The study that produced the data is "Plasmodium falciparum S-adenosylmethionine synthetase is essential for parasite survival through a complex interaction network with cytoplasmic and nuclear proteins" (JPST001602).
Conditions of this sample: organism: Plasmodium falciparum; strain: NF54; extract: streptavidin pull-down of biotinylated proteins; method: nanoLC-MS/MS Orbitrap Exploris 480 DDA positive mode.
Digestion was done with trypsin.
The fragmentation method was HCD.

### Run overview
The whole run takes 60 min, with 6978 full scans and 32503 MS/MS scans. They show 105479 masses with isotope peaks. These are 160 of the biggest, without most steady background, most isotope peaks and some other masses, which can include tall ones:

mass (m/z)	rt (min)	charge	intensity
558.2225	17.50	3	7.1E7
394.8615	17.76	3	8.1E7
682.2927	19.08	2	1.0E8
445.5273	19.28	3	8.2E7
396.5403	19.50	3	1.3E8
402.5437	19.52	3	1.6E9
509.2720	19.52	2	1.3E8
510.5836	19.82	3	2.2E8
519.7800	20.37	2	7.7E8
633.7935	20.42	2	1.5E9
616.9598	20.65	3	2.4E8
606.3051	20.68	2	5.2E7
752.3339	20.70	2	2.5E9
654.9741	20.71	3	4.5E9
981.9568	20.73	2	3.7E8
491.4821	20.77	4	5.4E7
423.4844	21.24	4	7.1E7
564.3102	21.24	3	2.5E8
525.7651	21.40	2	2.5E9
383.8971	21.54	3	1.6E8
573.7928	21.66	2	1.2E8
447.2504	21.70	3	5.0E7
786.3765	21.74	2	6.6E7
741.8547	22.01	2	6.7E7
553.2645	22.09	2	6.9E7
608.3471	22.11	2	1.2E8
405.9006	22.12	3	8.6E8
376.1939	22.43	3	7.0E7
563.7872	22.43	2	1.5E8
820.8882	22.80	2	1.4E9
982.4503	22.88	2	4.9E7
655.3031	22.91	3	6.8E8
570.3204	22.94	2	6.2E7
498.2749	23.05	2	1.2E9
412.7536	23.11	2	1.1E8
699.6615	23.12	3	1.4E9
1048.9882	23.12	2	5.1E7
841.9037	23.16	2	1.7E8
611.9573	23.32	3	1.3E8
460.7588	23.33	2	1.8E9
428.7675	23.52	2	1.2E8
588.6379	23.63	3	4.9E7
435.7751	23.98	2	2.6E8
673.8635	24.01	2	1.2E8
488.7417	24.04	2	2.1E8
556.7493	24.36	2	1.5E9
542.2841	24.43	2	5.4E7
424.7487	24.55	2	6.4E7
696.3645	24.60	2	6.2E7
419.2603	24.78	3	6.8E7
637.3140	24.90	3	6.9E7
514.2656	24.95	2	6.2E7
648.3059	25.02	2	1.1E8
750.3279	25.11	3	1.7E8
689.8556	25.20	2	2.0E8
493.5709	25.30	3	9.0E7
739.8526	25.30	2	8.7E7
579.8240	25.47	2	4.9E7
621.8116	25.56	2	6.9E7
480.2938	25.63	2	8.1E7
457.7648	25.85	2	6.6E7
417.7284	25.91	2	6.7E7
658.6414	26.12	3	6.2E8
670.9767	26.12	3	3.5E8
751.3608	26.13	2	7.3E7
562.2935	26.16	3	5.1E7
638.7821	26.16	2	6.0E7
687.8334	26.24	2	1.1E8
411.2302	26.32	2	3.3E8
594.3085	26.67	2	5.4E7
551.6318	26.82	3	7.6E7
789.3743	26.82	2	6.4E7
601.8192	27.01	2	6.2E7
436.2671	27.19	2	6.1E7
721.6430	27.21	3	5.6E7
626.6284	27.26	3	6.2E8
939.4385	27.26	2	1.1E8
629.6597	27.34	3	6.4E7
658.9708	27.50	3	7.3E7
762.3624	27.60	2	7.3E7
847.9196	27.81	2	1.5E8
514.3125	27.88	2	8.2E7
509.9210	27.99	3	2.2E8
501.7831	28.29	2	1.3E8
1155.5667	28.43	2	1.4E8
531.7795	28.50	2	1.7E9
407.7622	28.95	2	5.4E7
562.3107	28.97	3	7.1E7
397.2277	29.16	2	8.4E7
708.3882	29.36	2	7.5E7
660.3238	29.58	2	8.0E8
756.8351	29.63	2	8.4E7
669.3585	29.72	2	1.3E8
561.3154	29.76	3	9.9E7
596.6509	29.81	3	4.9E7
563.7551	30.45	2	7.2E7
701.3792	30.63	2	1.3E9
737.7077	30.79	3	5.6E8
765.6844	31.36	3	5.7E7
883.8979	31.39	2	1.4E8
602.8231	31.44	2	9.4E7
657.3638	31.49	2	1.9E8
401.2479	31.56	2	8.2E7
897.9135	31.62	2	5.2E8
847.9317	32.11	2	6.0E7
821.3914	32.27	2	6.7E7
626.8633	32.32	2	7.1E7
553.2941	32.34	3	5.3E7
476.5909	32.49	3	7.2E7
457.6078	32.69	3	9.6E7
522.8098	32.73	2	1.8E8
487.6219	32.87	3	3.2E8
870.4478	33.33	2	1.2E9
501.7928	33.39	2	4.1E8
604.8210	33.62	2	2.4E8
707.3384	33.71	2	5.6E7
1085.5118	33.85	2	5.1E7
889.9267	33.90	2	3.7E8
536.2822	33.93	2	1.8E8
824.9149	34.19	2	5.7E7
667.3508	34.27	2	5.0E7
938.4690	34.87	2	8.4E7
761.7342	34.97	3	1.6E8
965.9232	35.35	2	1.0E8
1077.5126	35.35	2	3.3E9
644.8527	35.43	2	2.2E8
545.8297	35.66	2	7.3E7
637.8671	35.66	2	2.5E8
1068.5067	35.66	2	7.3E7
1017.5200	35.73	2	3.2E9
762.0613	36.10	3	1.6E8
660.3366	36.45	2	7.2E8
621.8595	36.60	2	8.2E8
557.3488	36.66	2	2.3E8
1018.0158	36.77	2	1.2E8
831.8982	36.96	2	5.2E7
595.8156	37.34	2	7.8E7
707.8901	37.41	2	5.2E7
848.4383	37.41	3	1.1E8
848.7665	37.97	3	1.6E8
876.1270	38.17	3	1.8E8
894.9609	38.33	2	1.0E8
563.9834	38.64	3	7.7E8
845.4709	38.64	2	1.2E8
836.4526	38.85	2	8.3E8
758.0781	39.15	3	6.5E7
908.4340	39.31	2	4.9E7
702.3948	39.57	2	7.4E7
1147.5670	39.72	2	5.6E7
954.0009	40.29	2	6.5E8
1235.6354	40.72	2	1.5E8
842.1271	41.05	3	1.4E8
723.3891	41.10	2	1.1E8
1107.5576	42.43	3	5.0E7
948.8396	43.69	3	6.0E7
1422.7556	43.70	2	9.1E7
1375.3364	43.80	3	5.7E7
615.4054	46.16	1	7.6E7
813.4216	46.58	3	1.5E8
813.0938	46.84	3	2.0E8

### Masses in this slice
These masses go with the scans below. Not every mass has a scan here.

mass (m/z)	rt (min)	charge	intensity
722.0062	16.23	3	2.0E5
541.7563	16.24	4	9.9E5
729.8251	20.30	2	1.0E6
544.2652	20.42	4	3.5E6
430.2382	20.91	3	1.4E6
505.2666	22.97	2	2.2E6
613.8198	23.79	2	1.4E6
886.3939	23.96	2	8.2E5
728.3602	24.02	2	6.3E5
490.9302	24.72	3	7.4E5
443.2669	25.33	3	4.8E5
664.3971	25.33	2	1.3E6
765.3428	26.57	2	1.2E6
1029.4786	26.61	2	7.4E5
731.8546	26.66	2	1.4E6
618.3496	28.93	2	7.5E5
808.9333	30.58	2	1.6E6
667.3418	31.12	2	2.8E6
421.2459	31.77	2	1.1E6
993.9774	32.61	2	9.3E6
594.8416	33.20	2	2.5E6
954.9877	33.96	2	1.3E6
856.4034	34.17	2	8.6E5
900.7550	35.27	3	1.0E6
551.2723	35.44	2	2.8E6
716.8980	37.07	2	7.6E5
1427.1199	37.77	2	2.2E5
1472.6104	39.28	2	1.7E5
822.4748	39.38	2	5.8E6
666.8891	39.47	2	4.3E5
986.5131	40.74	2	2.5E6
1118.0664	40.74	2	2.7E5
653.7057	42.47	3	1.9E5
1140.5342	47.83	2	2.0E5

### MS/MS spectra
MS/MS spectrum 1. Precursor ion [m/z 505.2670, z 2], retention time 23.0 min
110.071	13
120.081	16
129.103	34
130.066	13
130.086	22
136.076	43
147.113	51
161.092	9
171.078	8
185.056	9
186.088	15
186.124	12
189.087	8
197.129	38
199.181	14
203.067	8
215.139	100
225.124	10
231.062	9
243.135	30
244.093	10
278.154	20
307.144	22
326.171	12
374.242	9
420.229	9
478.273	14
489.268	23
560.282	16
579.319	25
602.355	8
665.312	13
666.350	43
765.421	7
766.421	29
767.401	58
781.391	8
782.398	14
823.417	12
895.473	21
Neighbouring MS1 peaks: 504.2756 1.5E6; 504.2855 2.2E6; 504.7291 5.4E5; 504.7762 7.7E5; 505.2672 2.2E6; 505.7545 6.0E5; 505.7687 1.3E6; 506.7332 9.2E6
Labelled peaks: 147.113 is y1, 278.154 is y2, 478.273 is y4, 579.319 is y5, 666.350 is y6, 767.401 is y7, 243.135 is b2, 129.103 is y1-H2O, 130.086 is y1-NH3, 225.124 is b2-H2O, 326.171 is b3-H2O, 215.139 is a2, 161.092 is TS-CO internal, 171.078 is TS-H2O internal, 189.087 is TS internal
Candidate: ELTSTSLMK 99%

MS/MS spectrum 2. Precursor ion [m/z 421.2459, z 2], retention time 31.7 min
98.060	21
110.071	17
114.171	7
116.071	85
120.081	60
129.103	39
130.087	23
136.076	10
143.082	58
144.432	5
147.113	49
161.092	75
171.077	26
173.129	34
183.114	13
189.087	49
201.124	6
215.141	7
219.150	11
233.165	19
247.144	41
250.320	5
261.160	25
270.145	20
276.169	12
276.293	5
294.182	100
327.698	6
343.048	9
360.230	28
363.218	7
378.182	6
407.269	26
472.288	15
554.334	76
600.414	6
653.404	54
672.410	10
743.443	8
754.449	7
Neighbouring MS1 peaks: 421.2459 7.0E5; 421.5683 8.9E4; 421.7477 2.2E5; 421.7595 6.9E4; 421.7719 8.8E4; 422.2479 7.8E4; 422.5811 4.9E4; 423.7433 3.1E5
Labelled peaks: 147.113 is y1, 294.182 is y2, 407.269 is y3, 554.334 is y4, 653.404 is y5, 754.449 is y6, 189.087 is b2, 129.103 is y1-H2O, 130.087 is y1-NH3, 276.169 is y2-H2O, 171.077 is b2-H2O, 270.145 is b3-H2O, 161.092 is a2, 173.129 is TV-CO internal, 183.114 is TV-H2O internal, 201.124 is TV internal, 219.150 is VF-CO internal, 233.165 is FL-CO internal, 247.144 is VF internal, 261.160 is FL internal, 360.230 is VFL internal, 120.081 is imm F
Candidate: STVFLFK 99%

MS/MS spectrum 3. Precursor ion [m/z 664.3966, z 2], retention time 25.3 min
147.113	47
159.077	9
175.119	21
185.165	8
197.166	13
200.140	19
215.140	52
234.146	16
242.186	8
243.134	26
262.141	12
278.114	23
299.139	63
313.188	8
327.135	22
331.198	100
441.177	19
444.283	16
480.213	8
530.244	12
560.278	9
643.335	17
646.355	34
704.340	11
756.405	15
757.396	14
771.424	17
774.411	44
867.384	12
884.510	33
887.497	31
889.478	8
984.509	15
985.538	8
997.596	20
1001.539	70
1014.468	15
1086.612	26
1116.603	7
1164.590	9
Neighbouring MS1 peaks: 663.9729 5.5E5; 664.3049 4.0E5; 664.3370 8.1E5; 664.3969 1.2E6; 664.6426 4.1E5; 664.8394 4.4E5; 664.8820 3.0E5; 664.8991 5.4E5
Labelled peaks: 147.113 is y1, 234.146 is y2, 331.198 is y3, 444.283 is y4, 1086.612 is y10, 242.186 is b2, 771.424 is b7, 884.510 is b8, 997.596 is b9, 313.188 is y3-H2O
Candidate: KITEEVAIIPSK 99%

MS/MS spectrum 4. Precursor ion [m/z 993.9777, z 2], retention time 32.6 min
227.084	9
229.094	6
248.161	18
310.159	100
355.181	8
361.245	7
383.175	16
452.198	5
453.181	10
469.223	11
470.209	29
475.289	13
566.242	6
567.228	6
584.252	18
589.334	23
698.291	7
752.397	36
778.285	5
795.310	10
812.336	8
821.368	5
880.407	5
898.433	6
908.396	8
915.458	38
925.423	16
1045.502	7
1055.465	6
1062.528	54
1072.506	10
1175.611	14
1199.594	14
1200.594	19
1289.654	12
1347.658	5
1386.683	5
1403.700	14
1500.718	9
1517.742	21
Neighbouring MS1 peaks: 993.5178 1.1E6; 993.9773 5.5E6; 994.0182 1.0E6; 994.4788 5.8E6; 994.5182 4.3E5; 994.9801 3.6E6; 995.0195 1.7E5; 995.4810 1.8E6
Labelled peaks: 248.161 is y2, 361.245 is y3, 475.289 is y4, 589.334 is y5, 752.397 is y6, 915.458 is y7, 1062.528 is y8, 1175.611 is y9, 1289.654 is y10, 1403.700 is y11, 1517.742 is y12, 470.209 is b2, 584.252 is b3, 698.291 is b4, 812.336 is b5, 925.423 is b6, 898.433 is y7-NH3, 1045.502 is y8-NH3, 1386.683 is y11-NH3, 1500.718 is y12-NH3, 452.198 is b2-H2O, 453.181 is b2-NH3, 566.242 is b3-H2O, 567.228 is b3-NH3, 795.310 is b5-NH3, 908.396 is b6-NH3, 1055.465 is b7-NH3, 229.094 is NN internal, 469.223 is K[Biotin]N internal
Candidate: DK[Biotin]NNNIFYYNNLTK 90%

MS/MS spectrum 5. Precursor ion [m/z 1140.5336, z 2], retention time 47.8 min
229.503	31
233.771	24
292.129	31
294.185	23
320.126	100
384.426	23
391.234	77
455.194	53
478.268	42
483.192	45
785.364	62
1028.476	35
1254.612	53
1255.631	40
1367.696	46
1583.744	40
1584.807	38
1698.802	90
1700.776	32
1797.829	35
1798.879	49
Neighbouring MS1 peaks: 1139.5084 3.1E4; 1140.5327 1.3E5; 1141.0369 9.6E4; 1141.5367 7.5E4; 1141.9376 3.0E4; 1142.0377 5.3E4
Labelled peaks: 294.185 is y2, 391.234 is y3, 478.268 is y4, 785.364 is y6, 1254.612 is y10, 1367.696 is y11, 1698.802 is y14, 320.126 is b3, 483.192 is b4, 292.129 is a3, 455.194 is a4
Candidate: N[Deamidated]GFYVDSELLNELC[Carbamidomethyl]FSPFK 90%

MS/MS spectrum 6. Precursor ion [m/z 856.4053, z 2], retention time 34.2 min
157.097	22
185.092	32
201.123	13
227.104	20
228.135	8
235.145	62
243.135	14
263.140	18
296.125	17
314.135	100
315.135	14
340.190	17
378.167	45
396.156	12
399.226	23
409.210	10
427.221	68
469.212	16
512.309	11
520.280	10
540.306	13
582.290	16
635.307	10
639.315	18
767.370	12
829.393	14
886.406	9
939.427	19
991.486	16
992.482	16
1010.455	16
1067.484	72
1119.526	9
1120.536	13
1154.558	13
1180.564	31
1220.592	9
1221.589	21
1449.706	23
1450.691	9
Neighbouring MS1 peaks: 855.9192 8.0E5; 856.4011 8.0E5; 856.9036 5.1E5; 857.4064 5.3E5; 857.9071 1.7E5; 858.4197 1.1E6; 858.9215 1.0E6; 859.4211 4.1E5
Labelled peaks: no assignments
Candidate: unidentified

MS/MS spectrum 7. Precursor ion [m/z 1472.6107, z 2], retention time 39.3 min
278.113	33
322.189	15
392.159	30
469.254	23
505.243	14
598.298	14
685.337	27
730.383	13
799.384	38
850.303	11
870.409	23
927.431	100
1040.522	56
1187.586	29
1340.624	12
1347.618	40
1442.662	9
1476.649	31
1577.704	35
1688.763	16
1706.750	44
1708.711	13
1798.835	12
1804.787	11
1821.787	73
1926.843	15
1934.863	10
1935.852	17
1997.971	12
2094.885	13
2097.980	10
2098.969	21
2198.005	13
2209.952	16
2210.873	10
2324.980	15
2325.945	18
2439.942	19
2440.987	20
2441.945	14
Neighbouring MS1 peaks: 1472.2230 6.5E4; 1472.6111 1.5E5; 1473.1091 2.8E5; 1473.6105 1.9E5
Labelled peaks: 322.189 is y2, 469.254 is y3, 598.298 is y4, 685.337 is y5, 799.384 is y6, 870.409 is y7, 927.431 is y8, 1040.522 is y9, 1187.586 is y10, 1347.618 is y11, 1476.649 is y12, 1577.704 is y13, 1706.750 is y14, 1821.787 is y15, 1934.863 is y16, 2094.885 is y17, 2209.952 is y18, 2324.980 is y19, 2439.942 is y20, 278.113 is b2, 392.159 is b3, 505.243 is b4, 1688.763 is y14-H2O, 1935.852 is y16 isotope
Candidate: YNNLDDDC[Carbamidomethyl]IDETEC[Carbamidomethyl]FLGANSEFFR 99%

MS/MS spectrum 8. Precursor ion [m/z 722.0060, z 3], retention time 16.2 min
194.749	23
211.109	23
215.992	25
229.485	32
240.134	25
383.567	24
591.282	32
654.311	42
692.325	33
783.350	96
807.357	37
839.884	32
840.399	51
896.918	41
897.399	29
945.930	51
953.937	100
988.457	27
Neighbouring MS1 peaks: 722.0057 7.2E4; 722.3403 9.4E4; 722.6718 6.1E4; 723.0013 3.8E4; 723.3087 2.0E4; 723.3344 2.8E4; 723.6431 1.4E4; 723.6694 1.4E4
Labelled peaks: 591.282 is y5, 692.325 is y6, 807.357 is y7, 654.311 is y11^2+, 783.350 is y13^2+, 839.884 is y14^2+, 896.918 is y15^2+, 953.937 is y16^2+, 240.134 is b3-H2O
Candidate: GSINNLEEDEKKDTSNNEK 90%

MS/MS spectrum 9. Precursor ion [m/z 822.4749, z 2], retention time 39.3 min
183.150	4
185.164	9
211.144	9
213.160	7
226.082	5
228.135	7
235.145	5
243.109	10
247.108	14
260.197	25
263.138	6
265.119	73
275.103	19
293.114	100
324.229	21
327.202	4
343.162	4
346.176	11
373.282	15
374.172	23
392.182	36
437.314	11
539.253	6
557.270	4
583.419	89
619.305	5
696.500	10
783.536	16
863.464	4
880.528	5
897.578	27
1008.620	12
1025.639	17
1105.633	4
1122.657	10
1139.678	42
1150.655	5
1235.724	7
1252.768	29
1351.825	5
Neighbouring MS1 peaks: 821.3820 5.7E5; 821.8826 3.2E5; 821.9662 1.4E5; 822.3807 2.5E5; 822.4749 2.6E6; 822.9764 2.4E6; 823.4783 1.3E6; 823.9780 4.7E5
Labelled peaks: 260.197 is y2, 373.282 is y3, 583.419 is y5, 696.500 is y6, 783.536 is y7, 897.578 is y8, 1025.639 is y9, 1139.678 is y10, 1252.768 is y11, 1351.825 is y12, 293.114 is b2, 392.182 is b3, 619.305 is b5, 1008.620 is y9-NH3, 1122.657 is y10-NH3, 275.103 is b2-H2O, 374.172 is b3-H2O, 265.119 is a2, 183.150 is LP-CO internal, 185.164 is VL-CO internal, 211.144 is LP internal, 213.160 is VL internal, 228.135 is LN internal, 235.145 is YV-CO internal, 243.109 is NQ internal, 263.138 is YV internal, 324.229 is LPL internal, 327.202 is VLN internal, 437.314 is LPLL internal
Candidate: EYVLNQNSLPLLLK 99%

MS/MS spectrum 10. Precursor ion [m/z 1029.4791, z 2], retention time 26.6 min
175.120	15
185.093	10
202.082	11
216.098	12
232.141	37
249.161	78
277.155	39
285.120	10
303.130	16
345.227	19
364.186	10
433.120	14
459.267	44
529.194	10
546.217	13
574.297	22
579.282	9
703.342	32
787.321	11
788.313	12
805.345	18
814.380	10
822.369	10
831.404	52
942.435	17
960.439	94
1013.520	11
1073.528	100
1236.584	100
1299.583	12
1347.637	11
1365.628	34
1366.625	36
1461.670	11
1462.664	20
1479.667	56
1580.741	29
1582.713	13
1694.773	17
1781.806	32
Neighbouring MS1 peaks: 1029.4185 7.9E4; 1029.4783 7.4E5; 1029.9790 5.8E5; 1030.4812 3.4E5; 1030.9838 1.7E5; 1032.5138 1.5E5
Labelled peaks: 175.120 is y1, 232.141 is y2, 345.227 is y3, 459.267 is y4, 574.297 is y5, 703.342 is y6, 831.404 is y7, 960.439 is y8, 1073.528 is y9, 1236.584 is y10, 1365.628 is y11, 1479.667 is y12, 1580.741 is y13, 1694.773 is y14, 1781.806 is y15, 277.155 is b2, 364.186 is b3, 579.282 is b5, 822.369 is b7, 814.380 is y7-NH3, 942.435 is y8-H2O, 1347.637 is y11-H2O, 1461.670 is y12-H2O, 1462.664 is y12-NH3, 805.345 is b7-NH3, 249.161 is a2, 202.082 is SN internal, 216.098 is NT internal, 285.120 is SNT-H2O internal, 303.130 is SNT internal, 1366.625 is y11 isotope
Candidate: YLSNTNEYLEQEDNLGR 99%

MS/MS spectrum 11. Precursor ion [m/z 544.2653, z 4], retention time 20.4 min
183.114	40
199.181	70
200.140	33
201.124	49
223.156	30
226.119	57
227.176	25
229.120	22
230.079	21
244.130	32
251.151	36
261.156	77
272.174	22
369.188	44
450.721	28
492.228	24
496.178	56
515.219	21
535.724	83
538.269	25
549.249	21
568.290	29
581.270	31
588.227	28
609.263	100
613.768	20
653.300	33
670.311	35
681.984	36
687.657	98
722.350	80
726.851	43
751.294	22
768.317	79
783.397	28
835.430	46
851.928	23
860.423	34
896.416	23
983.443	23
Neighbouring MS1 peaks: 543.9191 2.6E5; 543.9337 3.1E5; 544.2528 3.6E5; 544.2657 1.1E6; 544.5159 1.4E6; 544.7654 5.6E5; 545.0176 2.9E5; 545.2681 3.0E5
Labelled peaks: 261.156 is y2, 538.269 is y4, 653.300 is y5, 768.317 is y6, 896.416 is y7, 983.443 is y8, 492.228 is y8^2+, 549.249 is y9^2+, 613.768 is y10^2+, 670.311 is y11^2+, 726.851 is y12^2+, 783.397 is y13^2+, 851.928 is y14^2+, 568.290 is y14^3+, 687.657 is y17^3+, 229.120 is b2, 609.263 is b5, 722.350 is b6, 835.430 is b7, 244.130 is y2-NH3, 751.294 is y6-NH3, 201.124 is a2, 581.270 is a5, 199.181 is II-CO internal, 223.156 is HI-CO internal, 227.176 is II internal, 230.079 is DN internal, 251.151 is HI internal, 496.178 is DNEH internal
Candidate: LDNEHIIIENSKDDNYNK 99%

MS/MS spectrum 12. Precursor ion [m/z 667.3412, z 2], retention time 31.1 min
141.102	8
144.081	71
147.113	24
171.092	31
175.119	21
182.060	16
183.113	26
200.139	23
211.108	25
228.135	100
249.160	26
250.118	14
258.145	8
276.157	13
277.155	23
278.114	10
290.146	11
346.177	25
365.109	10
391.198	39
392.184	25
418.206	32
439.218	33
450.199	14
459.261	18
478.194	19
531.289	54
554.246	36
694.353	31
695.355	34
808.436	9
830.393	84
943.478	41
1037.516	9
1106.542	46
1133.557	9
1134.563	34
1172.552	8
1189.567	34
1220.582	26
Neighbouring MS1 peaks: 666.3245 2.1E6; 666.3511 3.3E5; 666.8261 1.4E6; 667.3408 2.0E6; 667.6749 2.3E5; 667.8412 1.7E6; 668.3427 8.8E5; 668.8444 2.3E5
Labelled peaks: 147.113 is y1, 276.157 is y2, 439.218 is y3, 554.246 is y4, 830.393 is y6, 943.478 is y7, 1106.542 is y8, 1220.582 is y9, 228.135 is b2, 391.198 is b3, 258.145 is y2-H2O, 211.108 is b2-NH3, 200.139 is a2, 249.160 is YL-CO internal, 250.118 is NY-CO internal, 277.155 is YL internal, 278.114 is NY internal, 392.184 is YLD internal
Candidate: INYLYLDYEK 99%

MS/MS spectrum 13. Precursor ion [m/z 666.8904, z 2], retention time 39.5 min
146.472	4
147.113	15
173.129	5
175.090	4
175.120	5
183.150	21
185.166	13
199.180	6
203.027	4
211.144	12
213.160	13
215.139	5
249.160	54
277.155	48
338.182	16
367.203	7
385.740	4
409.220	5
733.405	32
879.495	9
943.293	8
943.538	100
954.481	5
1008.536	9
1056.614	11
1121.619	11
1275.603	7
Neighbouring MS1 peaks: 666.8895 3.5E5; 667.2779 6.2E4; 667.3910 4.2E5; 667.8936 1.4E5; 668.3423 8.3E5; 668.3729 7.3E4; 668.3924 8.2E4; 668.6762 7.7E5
Labelled peaks: 175.120 is y1, 409.220 is y3, 733.405 is y6, 367.203 is y6^2+, 943.538 is y8, 1056.614 is y9, 277.155 is b2, 249.160 is a2, 183.150 is IP-CO internal, 211.144 is IP internal
Candidate: IYIPLPNIYAR 99%

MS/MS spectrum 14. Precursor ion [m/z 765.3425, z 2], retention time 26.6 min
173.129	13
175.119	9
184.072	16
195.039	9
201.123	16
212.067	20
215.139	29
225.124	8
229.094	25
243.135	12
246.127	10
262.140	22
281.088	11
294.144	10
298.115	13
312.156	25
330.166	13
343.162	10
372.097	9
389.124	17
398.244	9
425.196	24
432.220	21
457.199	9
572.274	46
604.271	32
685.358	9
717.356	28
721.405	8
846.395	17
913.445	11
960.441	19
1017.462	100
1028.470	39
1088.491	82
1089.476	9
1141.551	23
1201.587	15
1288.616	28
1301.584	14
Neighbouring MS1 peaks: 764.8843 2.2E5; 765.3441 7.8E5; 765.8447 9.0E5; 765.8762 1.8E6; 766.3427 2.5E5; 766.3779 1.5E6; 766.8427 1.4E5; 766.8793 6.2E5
Labelled peaks: 262.140 is y2, 572.274 is y4, 685.358 is y5, 913.445 is y7, 1028.470 is y8, 1141.551 is y9, 1301.584 is y10, 229.094 is b2, 389.124 is b3, 212.067 is b2-NH3, 372.097 is b3-NH3, 343.162 is IDN internal
Candidate: NNC[Carbamidomethyl]IDNNIFYDK 99%
Another precursor seems to contribute: ELSLAGNELGDEGAR, charge 2, m/z 765.88; its peaks: 175.119 is y1, 243.135 is b2, 330.166 is b3, 432.220 is y4, 604.271 is y6, 717.356 is y7, 846.395 is y8, 960.441 is y9, 1017.462 is y10, 1088.491 is y11, 1201.587 is y12, 1288.616 is y13

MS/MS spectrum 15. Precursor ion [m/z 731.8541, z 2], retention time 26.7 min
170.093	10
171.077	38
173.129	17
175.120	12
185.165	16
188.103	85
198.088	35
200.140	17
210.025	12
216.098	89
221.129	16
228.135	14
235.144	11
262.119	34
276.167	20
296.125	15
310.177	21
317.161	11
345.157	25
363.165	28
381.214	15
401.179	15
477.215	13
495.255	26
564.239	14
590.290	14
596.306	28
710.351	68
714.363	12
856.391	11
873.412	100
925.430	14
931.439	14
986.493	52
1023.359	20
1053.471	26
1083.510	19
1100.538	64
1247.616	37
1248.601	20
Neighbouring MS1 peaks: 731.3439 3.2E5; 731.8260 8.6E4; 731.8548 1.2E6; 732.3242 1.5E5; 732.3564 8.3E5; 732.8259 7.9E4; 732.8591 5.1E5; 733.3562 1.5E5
Labelled peaks: 310.177 is y2, 381.214 is y3, 495.255 is y4, 596.306 is y5, 710.351 is y6, 873.412 is y7, 986.493 is y8, 1100.538 is y9, 1247.616 is y10, 216.098 is b2, 363.165 is b3, 477.215 is b4, 590.290 is b5, 856.391 is y7-NH3, 1083.510 is y9-NH3, 198.088 is b2-H2O, 345.157 is b3-H2O, 188.103 is a2, 200.140 is NL-CO internal, 228.135 is NL internal, 262.119 is FN internal, 401.179 is NTNA internal
Candidate: NTFNLYNTNAYK 99%

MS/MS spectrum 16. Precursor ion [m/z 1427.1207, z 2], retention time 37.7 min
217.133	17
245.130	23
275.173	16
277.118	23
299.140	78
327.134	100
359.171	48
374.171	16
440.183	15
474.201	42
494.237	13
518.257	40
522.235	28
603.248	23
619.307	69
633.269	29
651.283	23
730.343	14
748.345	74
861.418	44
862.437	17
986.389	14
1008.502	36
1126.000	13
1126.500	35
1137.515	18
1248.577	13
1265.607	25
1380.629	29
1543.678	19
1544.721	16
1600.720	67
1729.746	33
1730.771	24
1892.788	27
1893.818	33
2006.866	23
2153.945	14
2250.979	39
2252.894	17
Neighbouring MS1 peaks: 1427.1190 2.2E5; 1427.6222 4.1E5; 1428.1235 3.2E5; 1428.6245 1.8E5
Labelled peaks: 275.173 is y2, 518.257 is y4, 619.307 is y5, 748.345 is y6, 861.418 is y7, 1008.502 is y8, 1265.607 is y10, 1380.629 is y11, 1543.678 is y12, 1600.720 is y13, 1729.746 is y14, 1892.788 is y15, 2006.866 is y16, 2153.945 is y17, 2250.979 is y18, 1126.000 is y18^2+, 327.134 is b2, 474.201 is b3, 603.248 is b4, 730.343 is y6-H2O, 1248.577 is y10-NH3, 299.140 is a2, 217.133 is PF-CO internal, 245.130 is PF internal, 277.118 is FE internal, 359.171 is PFN internal, 374.171 is FEP internal, 440.183 is YFE internal, 522.235 is PFNY internal, 651.283 is PFNYE internal, 1126.500 is y18^2+ isotope
Candidate: YYFEPFNYEGYDQEFIETNEQK 99%

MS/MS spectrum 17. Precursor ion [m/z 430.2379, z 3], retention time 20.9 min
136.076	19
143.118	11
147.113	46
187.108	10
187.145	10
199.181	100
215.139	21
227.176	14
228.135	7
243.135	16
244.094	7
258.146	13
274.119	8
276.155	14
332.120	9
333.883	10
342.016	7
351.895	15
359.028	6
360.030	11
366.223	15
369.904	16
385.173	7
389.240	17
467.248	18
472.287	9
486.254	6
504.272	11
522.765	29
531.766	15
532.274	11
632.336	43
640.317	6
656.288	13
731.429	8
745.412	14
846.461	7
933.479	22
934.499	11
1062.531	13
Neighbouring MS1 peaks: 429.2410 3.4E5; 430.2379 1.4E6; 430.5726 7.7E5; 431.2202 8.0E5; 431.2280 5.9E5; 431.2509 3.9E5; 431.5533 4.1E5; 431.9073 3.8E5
Labelled peaks: 147.113 is y1, 276.155 is y2, 389.240 is y3, 504.272 is y4, 731.429 is y6, 366.223 is y6^2+, 846.461 is y7, 933.479 is y8, 467.248 is y8^2+, 1062.531 is y9, 531.766 is y9^2+, 227.176 is b2, 258.146 is y2-H2O, 486.254 is y4-H2O, 522.765 is y9-H2O^2+, 199.181 is a2, 215.139 is IE-CO internal, 243.135 is IE internal
Candidate: LIESDVKDIEK 99%

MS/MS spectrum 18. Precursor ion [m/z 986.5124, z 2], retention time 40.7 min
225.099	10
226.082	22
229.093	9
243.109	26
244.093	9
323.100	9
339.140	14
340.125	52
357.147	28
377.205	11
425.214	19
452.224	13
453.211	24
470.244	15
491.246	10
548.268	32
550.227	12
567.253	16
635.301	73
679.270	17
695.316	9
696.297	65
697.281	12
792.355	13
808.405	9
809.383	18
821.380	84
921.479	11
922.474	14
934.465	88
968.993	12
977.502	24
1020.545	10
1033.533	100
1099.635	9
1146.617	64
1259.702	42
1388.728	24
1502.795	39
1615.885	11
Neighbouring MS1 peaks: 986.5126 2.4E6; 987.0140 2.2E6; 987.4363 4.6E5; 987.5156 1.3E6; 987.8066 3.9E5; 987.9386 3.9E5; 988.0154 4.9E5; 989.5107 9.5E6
Labelled peaks: 377.205 is y3, 491.246 is y4, 548.268 is y5, 635.301 is y6, 821.380 is y7, 934.465 is y8, 1033.533 is y9, 1146.617 is y10, 1259.702 is y11, 1502.795 is y13, 1615.885 is y14, 922.474 is y16^2+, 243.109 is b2, 225.099 is b2-H2O, 226.082 is b2-NH3, 339.140 is b3-H2O, 340.125 is b3-NH3, 452.224 is b4-H2O, 453.211 is b4-NH3, 567.253 is b5-NH3, 695.316 is b6-H2O, 696.297 is b6-NH3, 809.383 is b7-NH3, 921.479 is b8-H2O, 1020.545 is b9-H2O, 977.502 is parent-H2O^2+, 229.093 is NN internal, 244.093 is NE internal
Candidate: QNNLNELIVLWSGNTEK 99%

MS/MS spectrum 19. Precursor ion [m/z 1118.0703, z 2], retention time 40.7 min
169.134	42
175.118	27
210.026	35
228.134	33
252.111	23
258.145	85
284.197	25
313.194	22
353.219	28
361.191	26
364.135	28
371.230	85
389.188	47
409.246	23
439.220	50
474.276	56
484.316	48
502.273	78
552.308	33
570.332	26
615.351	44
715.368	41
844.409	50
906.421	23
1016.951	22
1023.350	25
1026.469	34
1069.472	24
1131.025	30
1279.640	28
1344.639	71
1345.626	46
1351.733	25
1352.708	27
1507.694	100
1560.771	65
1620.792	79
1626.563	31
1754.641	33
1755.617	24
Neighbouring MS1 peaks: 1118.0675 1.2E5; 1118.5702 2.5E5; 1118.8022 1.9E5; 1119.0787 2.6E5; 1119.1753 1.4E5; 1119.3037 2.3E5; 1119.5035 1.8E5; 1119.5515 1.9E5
Labelled peaks: 439.220 is y3, 552.308 is y4, 715.368 is y5, 844.409 is y6, 1344.639 is y11, 1507.694 is y12, 1620.792 is y13, 389.188 is b4, 502.273 is b5, 615.351 is b6, 258.145 is y2-H2O, 361.191 is a4, 474.276 is a5, 284.197 is GLI internal, 371.230 is SGLI internal
Candidate: LMSGLIIYGTNEVEYIYEK 99%

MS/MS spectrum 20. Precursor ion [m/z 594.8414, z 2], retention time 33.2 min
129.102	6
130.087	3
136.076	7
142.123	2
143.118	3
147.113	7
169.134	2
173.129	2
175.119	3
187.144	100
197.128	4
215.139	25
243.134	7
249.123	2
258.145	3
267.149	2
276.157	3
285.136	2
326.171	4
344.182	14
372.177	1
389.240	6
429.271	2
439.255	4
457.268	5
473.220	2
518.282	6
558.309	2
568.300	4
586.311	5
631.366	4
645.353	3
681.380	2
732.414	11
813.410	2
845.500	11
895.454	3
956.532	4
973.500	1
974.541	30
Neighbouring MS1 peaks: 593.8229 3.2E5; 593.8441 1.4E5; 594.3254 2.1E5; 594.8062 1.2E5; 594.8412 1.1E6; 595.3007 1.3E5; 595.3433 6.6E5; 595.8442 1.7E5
Labelled peaks: 147.113 is y1, 276.157 is y2, 389.240 is y3, 518.282 is y4, 631.366 is y5, 732.414 is y6, 845.500 is y7, 974.541 is y8, 215.139 is b2, 344.182 is b3, 457.268 is b4, 558.309 is b5, 129.102 is y1-H2O, 130.087 is y1-NH3, 258.145 is y2-H2O, 956.532 is y8-H2O, 197.128 is b2-H2O, 326.171 is b3-H2O, 439.255 is b4-H2O, 187.144 is a2, 429.271 is a4, 243.134 is IE internal, 372.177 is EIE internal
Candidate: TIELTLEIEK 99%

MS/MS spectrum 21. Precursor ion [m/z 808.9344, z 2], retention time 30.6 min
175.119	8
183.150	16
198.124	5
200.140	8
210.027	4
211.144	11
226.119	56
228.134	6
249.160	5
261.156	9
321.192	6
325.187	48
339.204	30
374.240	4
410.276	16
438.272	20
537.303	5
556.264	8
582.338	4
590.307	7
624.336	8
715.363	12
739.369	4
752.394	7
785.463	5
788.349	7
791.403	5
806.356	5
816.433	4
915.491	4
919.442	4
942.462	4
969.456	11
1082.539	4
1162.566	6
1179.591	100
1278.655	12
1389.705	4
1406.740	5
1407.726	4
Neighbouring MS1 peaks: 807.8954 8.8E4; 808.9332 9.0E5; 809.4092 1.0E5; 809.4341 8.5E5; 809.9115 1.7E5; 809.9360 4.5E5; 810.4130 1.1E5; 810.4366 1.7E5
Labelled peaks: 261.156 is y2, 374.240 is y3, 537.303 is y4, 624.336 is y5, 739.369 is y6, 969.456 is y8, 1082.539 is y9, 1179.591 is y10, 1278.655 is y11, 752.394 is y13^2+, 211.144 is b2, 339.204 is b3, 438.272 is b4, 1162.566 is y10-NH3, 1389.705 is y12-NH3, 321.192 is b3-H2O, 183.150 is a2, 410.276 is a4, 198.124 is PQ-CO internal, 200.140 is QV-CO internal, 226.119 is PQ internal, 228.134 is QV internal, 325.187 is PQV internal, 556.264 is PITED internal
Candidate: IPQVPITEDSYLNK 99%

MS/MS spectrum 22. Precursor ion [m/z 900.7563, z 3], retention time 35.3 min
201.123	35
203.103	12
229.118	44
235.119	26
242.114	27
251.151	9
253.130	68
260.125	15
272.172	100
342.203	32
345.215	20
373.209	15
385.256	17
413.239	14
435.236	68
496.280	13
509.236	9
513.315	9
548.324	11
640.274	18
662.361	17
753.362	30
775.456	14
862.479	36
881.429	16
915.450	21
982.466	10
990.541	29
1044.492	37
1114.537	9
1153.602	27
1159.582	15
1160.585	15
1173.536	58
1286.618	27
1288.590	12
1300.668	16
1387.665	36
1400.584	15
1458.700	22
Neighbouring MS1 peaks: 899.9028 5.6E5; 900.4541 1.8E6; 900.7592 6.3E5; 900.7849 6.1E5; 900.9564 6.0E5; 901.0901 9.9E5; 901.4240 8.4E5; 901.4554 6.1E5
Labelled peaks: 435.236 is y3, 548.324 is y4, 662.361 is y5, 775.456 is y6, 862.479 is y7, 990.541 is y8, 1153.602 is y9, 1300.668 is y10, 251.151 is b2, 509.236 is b4, 640.274 is b5, 753.362 is b6, 881.429 is b7, 982.466 is b8, 1400.584 is b11, 1173.536 is b19-NH3^2+
Candidate: IHEEMIQTC[Carbamidomethyl]EEFYQSLNIPYR 99%

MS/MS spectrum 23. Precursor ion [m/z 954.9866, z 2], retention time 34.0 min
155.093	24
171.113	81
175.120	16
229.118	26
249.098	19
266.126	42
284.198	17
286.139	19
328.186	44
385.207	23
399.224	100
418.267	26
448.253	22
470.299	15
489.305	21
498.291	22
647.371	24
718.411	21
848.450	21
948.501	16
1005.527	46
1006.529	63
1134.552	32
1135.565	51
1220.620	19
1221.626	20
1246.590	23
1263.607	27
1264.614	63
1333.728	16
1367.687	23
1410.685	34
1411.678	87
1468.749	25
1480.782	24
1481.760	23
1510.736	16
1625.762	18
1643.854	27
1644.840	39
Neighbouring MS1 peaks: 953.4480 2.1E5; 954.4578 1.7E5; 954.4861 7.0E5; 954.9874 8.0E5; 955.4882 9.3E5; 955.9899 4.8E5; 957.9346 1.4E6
Labelled peaks: 175.120 is y1, 1220.620 is y10, 1333.728 is y11, 1480.782 is y12, 1643.854 is y13, 266.126 is b2, 249.098 is b2-NH3, 1221.626 is y10 isotope
Candidate: HQYFILNNEGIEYLR 90%
Another precursor seems to contribute: AVLDVFEEGTEASAATAVK, charge 2, m/z 954.48; its peaks: 171.113 is b2, 284.198 is b3, 399.224 is b4, 418.267 is y4, 489.305 is y5, 498.291 is b5, 647.371 is y7, 718.411 is y8, 948.501 is y10, 1005.527 is y11, 1263.607 is y13, 1410.685 is y14

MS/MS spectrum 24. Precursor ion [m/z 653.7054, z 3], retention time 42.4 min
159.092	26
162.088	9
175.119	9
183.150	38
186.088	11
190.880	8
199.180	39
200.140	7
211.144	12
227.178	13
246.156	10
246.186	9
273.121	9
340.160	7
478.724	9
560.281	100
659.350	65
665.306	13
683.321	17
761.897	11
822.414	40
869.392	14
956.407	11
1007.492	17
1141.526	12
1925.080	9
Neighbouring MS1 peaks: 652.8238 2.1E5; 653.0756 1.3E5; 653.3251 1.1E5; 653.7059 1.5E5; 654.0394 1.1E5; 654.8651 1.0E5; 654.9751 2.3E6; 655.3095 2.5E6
Labelled peaks: no assignments
Candidate: no confident match

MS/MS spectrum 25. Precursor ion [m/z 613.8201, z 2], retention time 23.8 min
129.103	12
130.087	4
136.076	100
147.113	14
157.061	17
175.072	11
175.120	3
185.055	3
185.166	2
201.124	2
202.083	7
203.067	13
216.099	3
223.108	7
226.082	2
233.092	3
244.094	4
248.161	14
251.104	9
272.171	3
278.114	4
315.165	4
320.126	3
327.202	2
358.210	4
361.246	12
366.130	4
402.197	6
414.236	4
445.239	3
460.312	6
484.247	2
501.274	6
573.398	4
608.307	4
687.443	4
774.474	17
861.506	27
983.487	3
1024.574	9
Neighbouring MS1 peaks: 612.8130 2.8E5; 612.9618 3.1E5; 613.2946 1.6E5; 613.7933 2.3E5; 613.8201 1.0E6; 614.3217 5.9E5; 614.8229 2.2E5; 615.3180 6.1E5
Labelled peaks: 147.113 is y1, 248.161 is y2, 361.246 is y3, 460.312 is y4, 573.398 is y5, 687.443 is y6, 774.474 is y7, 861.506 is y8, 1024.574 is y9, 203.067 is b2, 366.130 is b3, 129.103 is y1-H2O, 130.087 is y1-NH3, 185.055 is b2-H2O, 175.072 is a2, 202.083 is SN internal, 223.108 is YS-CO internal, 233.092 is YS-H2O internal, 251.104 is YS internal, 315.165 is SNL internal, 327.202 is NLV internal, 402.197 is SSNL internal, 414.236 is SNLV internal, 136.076 is imm Y
Candidate: SDYSSNLVITK 99%

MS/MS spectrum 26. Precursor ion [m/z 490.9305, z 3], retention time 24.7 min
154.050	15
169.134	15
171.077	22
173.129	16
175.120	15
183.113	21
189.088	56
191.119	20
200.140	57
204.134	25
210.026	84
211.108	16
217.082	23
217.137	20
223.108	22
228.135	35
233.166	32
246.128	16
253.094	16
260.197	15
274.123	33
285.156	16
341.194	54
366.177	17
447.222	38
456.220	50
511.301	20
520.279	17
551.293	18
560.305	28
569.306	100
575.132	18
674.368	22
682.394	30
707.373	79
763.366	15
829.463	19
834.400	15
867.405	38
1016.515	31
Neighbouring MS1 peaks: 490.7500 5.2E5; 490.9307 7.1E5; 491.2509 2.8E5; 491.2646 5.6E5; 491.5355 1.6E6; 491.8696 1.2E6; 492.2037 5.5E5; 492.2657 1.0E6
Labelled peaks: 260.197 is y2, 511.301 is y4, 674.368 is y5, 1016.515 is y8, 228.135 is b2, 569.306 is b5, 211.108 is b2-NH3, 551.293 is b5-H2O, 200.140 is a2
Candidate: VQNINDLYHNIK 99%
Another precursor seems to contribute: LC[Carbamidomethyl]FIGNEK, charge 2, m/z 490.75; its peaks: 274.123 is b2, 447.222 is y4, 560.305 is y5, 707.373 is y6, 867.405 is y7

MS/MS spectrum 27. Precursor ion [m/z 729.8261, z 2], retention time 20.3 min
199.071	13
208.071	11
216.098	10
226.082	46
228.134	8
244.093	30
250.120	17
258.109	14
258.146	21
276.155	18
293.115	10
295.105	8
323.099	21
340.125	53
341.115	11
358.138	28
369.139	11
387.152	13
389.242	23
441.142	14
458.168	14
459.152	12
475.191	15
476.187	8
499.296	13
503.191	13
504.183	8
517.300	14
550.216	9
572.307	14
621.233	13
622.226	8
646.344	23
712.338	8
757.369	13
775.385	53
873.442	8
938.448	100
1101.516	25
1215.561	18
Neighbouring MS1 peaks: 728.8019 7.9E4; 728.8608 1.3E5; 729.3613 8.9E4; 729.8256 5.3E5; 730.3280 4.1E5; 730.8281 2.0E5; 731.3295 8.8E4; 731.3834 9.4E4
Labelled peaks: 276.155 is y2, 389.242 is y3, 517.300 is y4, 646.344 is y5, 775.385 is y6, 938.448 is y7, 1101.516 is y8, 1215.561 is y9, 244.093 is b2, 358.138 is b3, 258.146 is y2-H2O, 499.296 is y4-H2O, 757.369 is y6-H2O, 226.082 is b2-H2O, 340.125 is b3-H2O, 341.115 is b3-NH3, 503.191 is b4-H2O, 216.098 is a2, 258.109 is EQ internal, 293.115 is YE internal, 369.139 is EEQ-H2O internal, 387.152 is EEQ internal, 550.216 is YEEQ internal
Candidate: ENNYYEEQIEK 99%

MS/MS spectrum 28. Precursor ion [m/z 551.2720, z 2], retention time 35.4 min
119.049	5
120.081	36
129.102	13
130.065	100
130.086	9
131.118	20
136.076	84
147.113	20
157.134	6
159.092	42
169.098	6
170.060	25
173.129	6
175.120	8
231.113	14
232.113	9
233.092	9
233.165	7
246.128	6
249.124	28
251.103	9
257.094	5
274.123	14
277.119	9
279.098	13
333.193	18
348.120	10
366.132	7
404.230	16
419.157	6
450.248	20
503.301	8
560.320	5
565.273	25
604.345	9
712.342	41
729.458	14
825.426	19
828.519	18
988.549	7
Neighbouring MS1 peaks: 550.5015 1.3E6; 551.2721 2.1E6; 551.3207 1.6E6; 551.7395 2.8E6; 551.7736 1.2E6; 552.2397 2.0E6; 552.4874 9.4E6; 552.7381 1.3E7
Labelled peaks: 175.120 is y1, 450.248 is y3, 565.273 is y4, 712.342 is y5, 825.426 is y6, 277.119 is b2, 249.124 is a2, 120.081 is imm F
Candidate: EFLFDQFR 99%

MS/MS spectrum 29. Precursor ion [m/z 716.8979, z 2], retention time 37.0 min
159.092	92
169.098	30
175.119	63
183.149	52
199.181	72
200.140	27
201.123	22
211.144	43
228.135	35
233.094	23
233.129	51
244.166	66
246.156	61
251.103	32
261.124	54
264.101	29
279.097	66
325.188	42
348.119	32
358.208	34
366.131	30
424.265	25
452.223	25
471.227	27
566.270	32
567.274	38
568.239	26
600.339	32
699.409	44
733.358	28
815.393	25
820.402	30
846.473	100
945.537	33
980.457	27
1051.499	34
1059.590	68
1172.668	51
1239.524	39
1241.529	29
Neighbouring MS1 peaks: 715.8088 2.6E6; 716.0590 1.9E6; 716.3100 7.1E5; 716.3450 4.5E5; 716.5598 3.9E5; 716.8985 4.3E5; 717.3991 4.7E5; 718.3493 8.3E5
Labelled peaks: 244.166 is y2, 358.208 is y3, 600.339 is y5, 699.409 is y6, 846.473 is y7, 945.537 is y8, 1059.590 is y9, 1172.668 is y10, 261.124 is b2, 471.227 is b4-NH3, 233.129 is a2, 325.188 is PLN internal
Candidate: YPLNVFVLENPK 99%

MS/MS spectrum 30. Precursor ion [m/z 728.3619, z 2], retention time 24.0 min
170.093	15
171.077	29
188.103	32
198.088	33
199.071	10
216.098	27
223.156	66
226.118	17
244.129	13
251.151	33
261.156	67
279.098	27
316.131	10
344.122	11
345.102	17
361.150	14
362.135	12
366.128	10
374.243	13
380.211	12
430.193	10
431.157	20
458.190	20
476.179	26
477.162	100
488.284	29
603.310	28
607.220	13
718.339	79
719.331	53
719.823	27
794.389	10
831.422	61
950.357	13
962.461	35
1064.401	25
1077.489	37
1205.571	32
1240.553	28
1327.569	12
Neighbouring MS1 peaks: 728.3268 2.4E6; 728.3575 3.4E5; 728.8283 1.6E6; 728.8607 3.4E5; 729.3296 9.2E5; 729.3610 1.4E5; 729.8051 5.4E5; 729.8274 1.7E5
Labelled peaks: 794.389 is y8, 1205.571 is y11, 251.151 is b2, 380.211 is b3-H2O, 223.156 is a2
Candidate: HIFTYGTLSDSSK 60%
Another precursor seems to contribute: QSYDMIDDNINK, charge 2, m/z 728.33; its peaks: 216.098 is b2, 261.156 is y2, 488.284 is y4, 603.310 is y5, 718.339 is y6, 831.422 is y7, 962.461 is y8, 1077.489 is y9, 1240.553 is y10

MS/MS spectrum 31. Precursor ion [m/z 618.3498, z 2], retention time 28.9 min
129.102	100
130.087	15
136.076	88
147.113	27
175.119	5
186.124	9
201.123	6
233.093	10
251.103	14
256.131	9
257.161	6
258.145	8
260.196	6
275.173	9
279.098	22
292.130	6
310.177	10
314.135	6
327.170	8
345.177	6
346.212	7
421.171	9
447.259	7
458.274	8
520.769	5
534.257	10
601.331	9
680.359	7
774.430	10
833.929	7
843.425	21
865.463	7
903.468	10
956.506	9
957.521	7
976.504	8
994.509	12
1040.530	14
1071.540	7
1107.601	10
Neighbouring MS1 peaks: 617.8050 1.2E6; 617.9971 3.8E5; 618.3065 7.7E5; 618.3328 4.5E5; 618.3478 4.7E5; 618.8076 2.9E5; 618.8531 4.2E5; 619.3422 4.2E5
Labelled peaks: 147.113 is y1, 260.196 is y2, 865.463 is y7, 994.509 is y8, 1107.601 is y9, 976.504 is b8, 129.102 is y1-H2O, 130.087 is y1-NH3, 136.076 is imm Y
Candidate: KLELYDDVLK 99%
Another precursor seems to contribute: YDIYQEIYK, charge 2, m/z 617.80; its peaks: 279.098 is b2, 310.177 is y2, 680.359 is y5, 843.425 is y6, 956.506 is y7, 1071.540 is y8

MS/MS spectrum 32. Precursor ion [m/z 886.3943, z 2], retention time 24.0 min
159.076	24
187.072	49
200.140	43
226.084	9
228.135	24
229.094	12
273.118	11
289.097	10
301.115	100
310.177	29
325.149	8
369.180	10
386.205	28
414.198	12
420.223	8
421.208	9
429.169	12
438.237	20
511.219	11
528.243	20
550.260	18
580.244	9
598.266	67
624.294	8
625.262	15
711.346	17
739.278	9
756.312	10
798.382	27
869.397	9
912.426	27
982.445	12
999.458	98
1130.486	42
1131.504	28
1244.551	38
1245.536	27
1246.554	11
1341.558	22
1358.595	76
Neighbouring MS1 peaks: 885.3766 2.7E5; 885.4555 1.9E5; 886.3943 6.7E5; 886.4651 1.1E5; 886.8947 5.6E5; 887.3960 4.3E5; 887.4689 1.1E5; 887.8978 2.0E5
Labelled peaks: 310.177 is y2, 438.237 is y3, 598.266 is y4, 711.346 is y5, 798.382 is y6, 912.426 is y7, 999.458 is y8, 1130.486 is y9, 1244.551 is y10, 1358.595 is y11, 187.072 is b2, 301.115 is b3, 414.198 is b4, 528.243 is b5, 420.223 is y3-H2O, 421.208 is y3-NH3, 1341.558 is y11-NH3, 511.219 is b5-NH3, 625.262 is b6-NH3, 159.076 is a2, 273.118 is a3, 386.205 is a4, 200.140 is NI-CO internal, 228.135 is NI internal, 229.094 is NN internal, 289.097 is C[Carbamidomethyl]Q internal
Candidate: GENINNMSNSLC[Carbamidomethyl]QYK 99%

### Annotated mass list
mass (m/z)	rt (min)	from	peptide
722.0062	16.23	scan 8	GSINNLEEDEKKDTSNNEK
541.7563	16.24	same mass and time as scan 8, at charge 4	GSINNLEEDEKKDTSNNEK
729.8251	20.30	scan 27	ENNYYEEQIEK
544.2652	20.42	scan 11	LDNEHIIIENSKDDNYNK
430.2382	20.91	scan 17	LIESDVKDIEK
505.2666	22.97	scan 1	ELTSTSLMK
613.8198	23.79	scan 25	SDYSSNLVITK
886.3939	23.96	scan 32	GENINNMSNSLC[Carbamidomethyl]QYK
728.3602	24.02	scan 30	HIFTYGTLSDSSK (uncertain)
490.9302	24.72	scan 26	VQNINDLYHNIK
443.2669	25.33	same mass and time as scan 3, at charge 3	KITEEVAIIPSK
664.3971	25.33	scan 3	KITEEVAIIPSK
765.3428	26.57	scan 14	NNC[Carbamidomethyl]IDNNIFYDK
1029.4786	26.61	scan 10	YLSNTNEYLEQEDNLGR
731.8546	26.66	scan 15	NTFNLYNTNAYK
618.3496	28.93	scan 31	KLELYDDVLK
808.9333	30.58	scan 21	IPQVPITEDSYLNK
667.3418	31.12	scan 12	INYLYLDYEK
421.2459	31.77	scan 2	STVFLFK
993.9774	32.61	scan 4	DK[Biotin]NNNIFYYNNLTK
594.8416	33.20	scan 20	TIELTLEIEK
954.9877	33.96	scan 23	HQYFILNNEGIEYLR
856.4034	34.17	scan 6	unknown
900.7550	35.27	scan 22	IHEEMIQTC[Carbamidomethyl]EEFYQSLNIPYR
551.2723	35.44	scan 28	EFLFDQFR
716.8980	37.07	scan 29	YPLNVFVLENPK
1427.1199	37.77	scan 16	YYFEPFNYEGYDQEFIETNEQK
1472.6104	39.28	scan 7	YNNLDDDC[Carbamidomethyl]IDETEC[Carbamidomethyl]FLGANSEFFR
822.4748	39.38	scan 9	EYVLNQNSLPLLLK
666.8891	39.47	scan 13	IYIPLPNIYAR
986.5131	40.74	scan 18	QNNLNELIVLWSGNTEK
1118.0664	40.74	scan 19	LMSGLIIYGTNEVEYIYEK
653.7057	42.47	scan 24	unknown
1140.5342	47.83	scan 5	N[Deamidated]GFYVDSELLNELC[Carbamidomethyl]FSPFK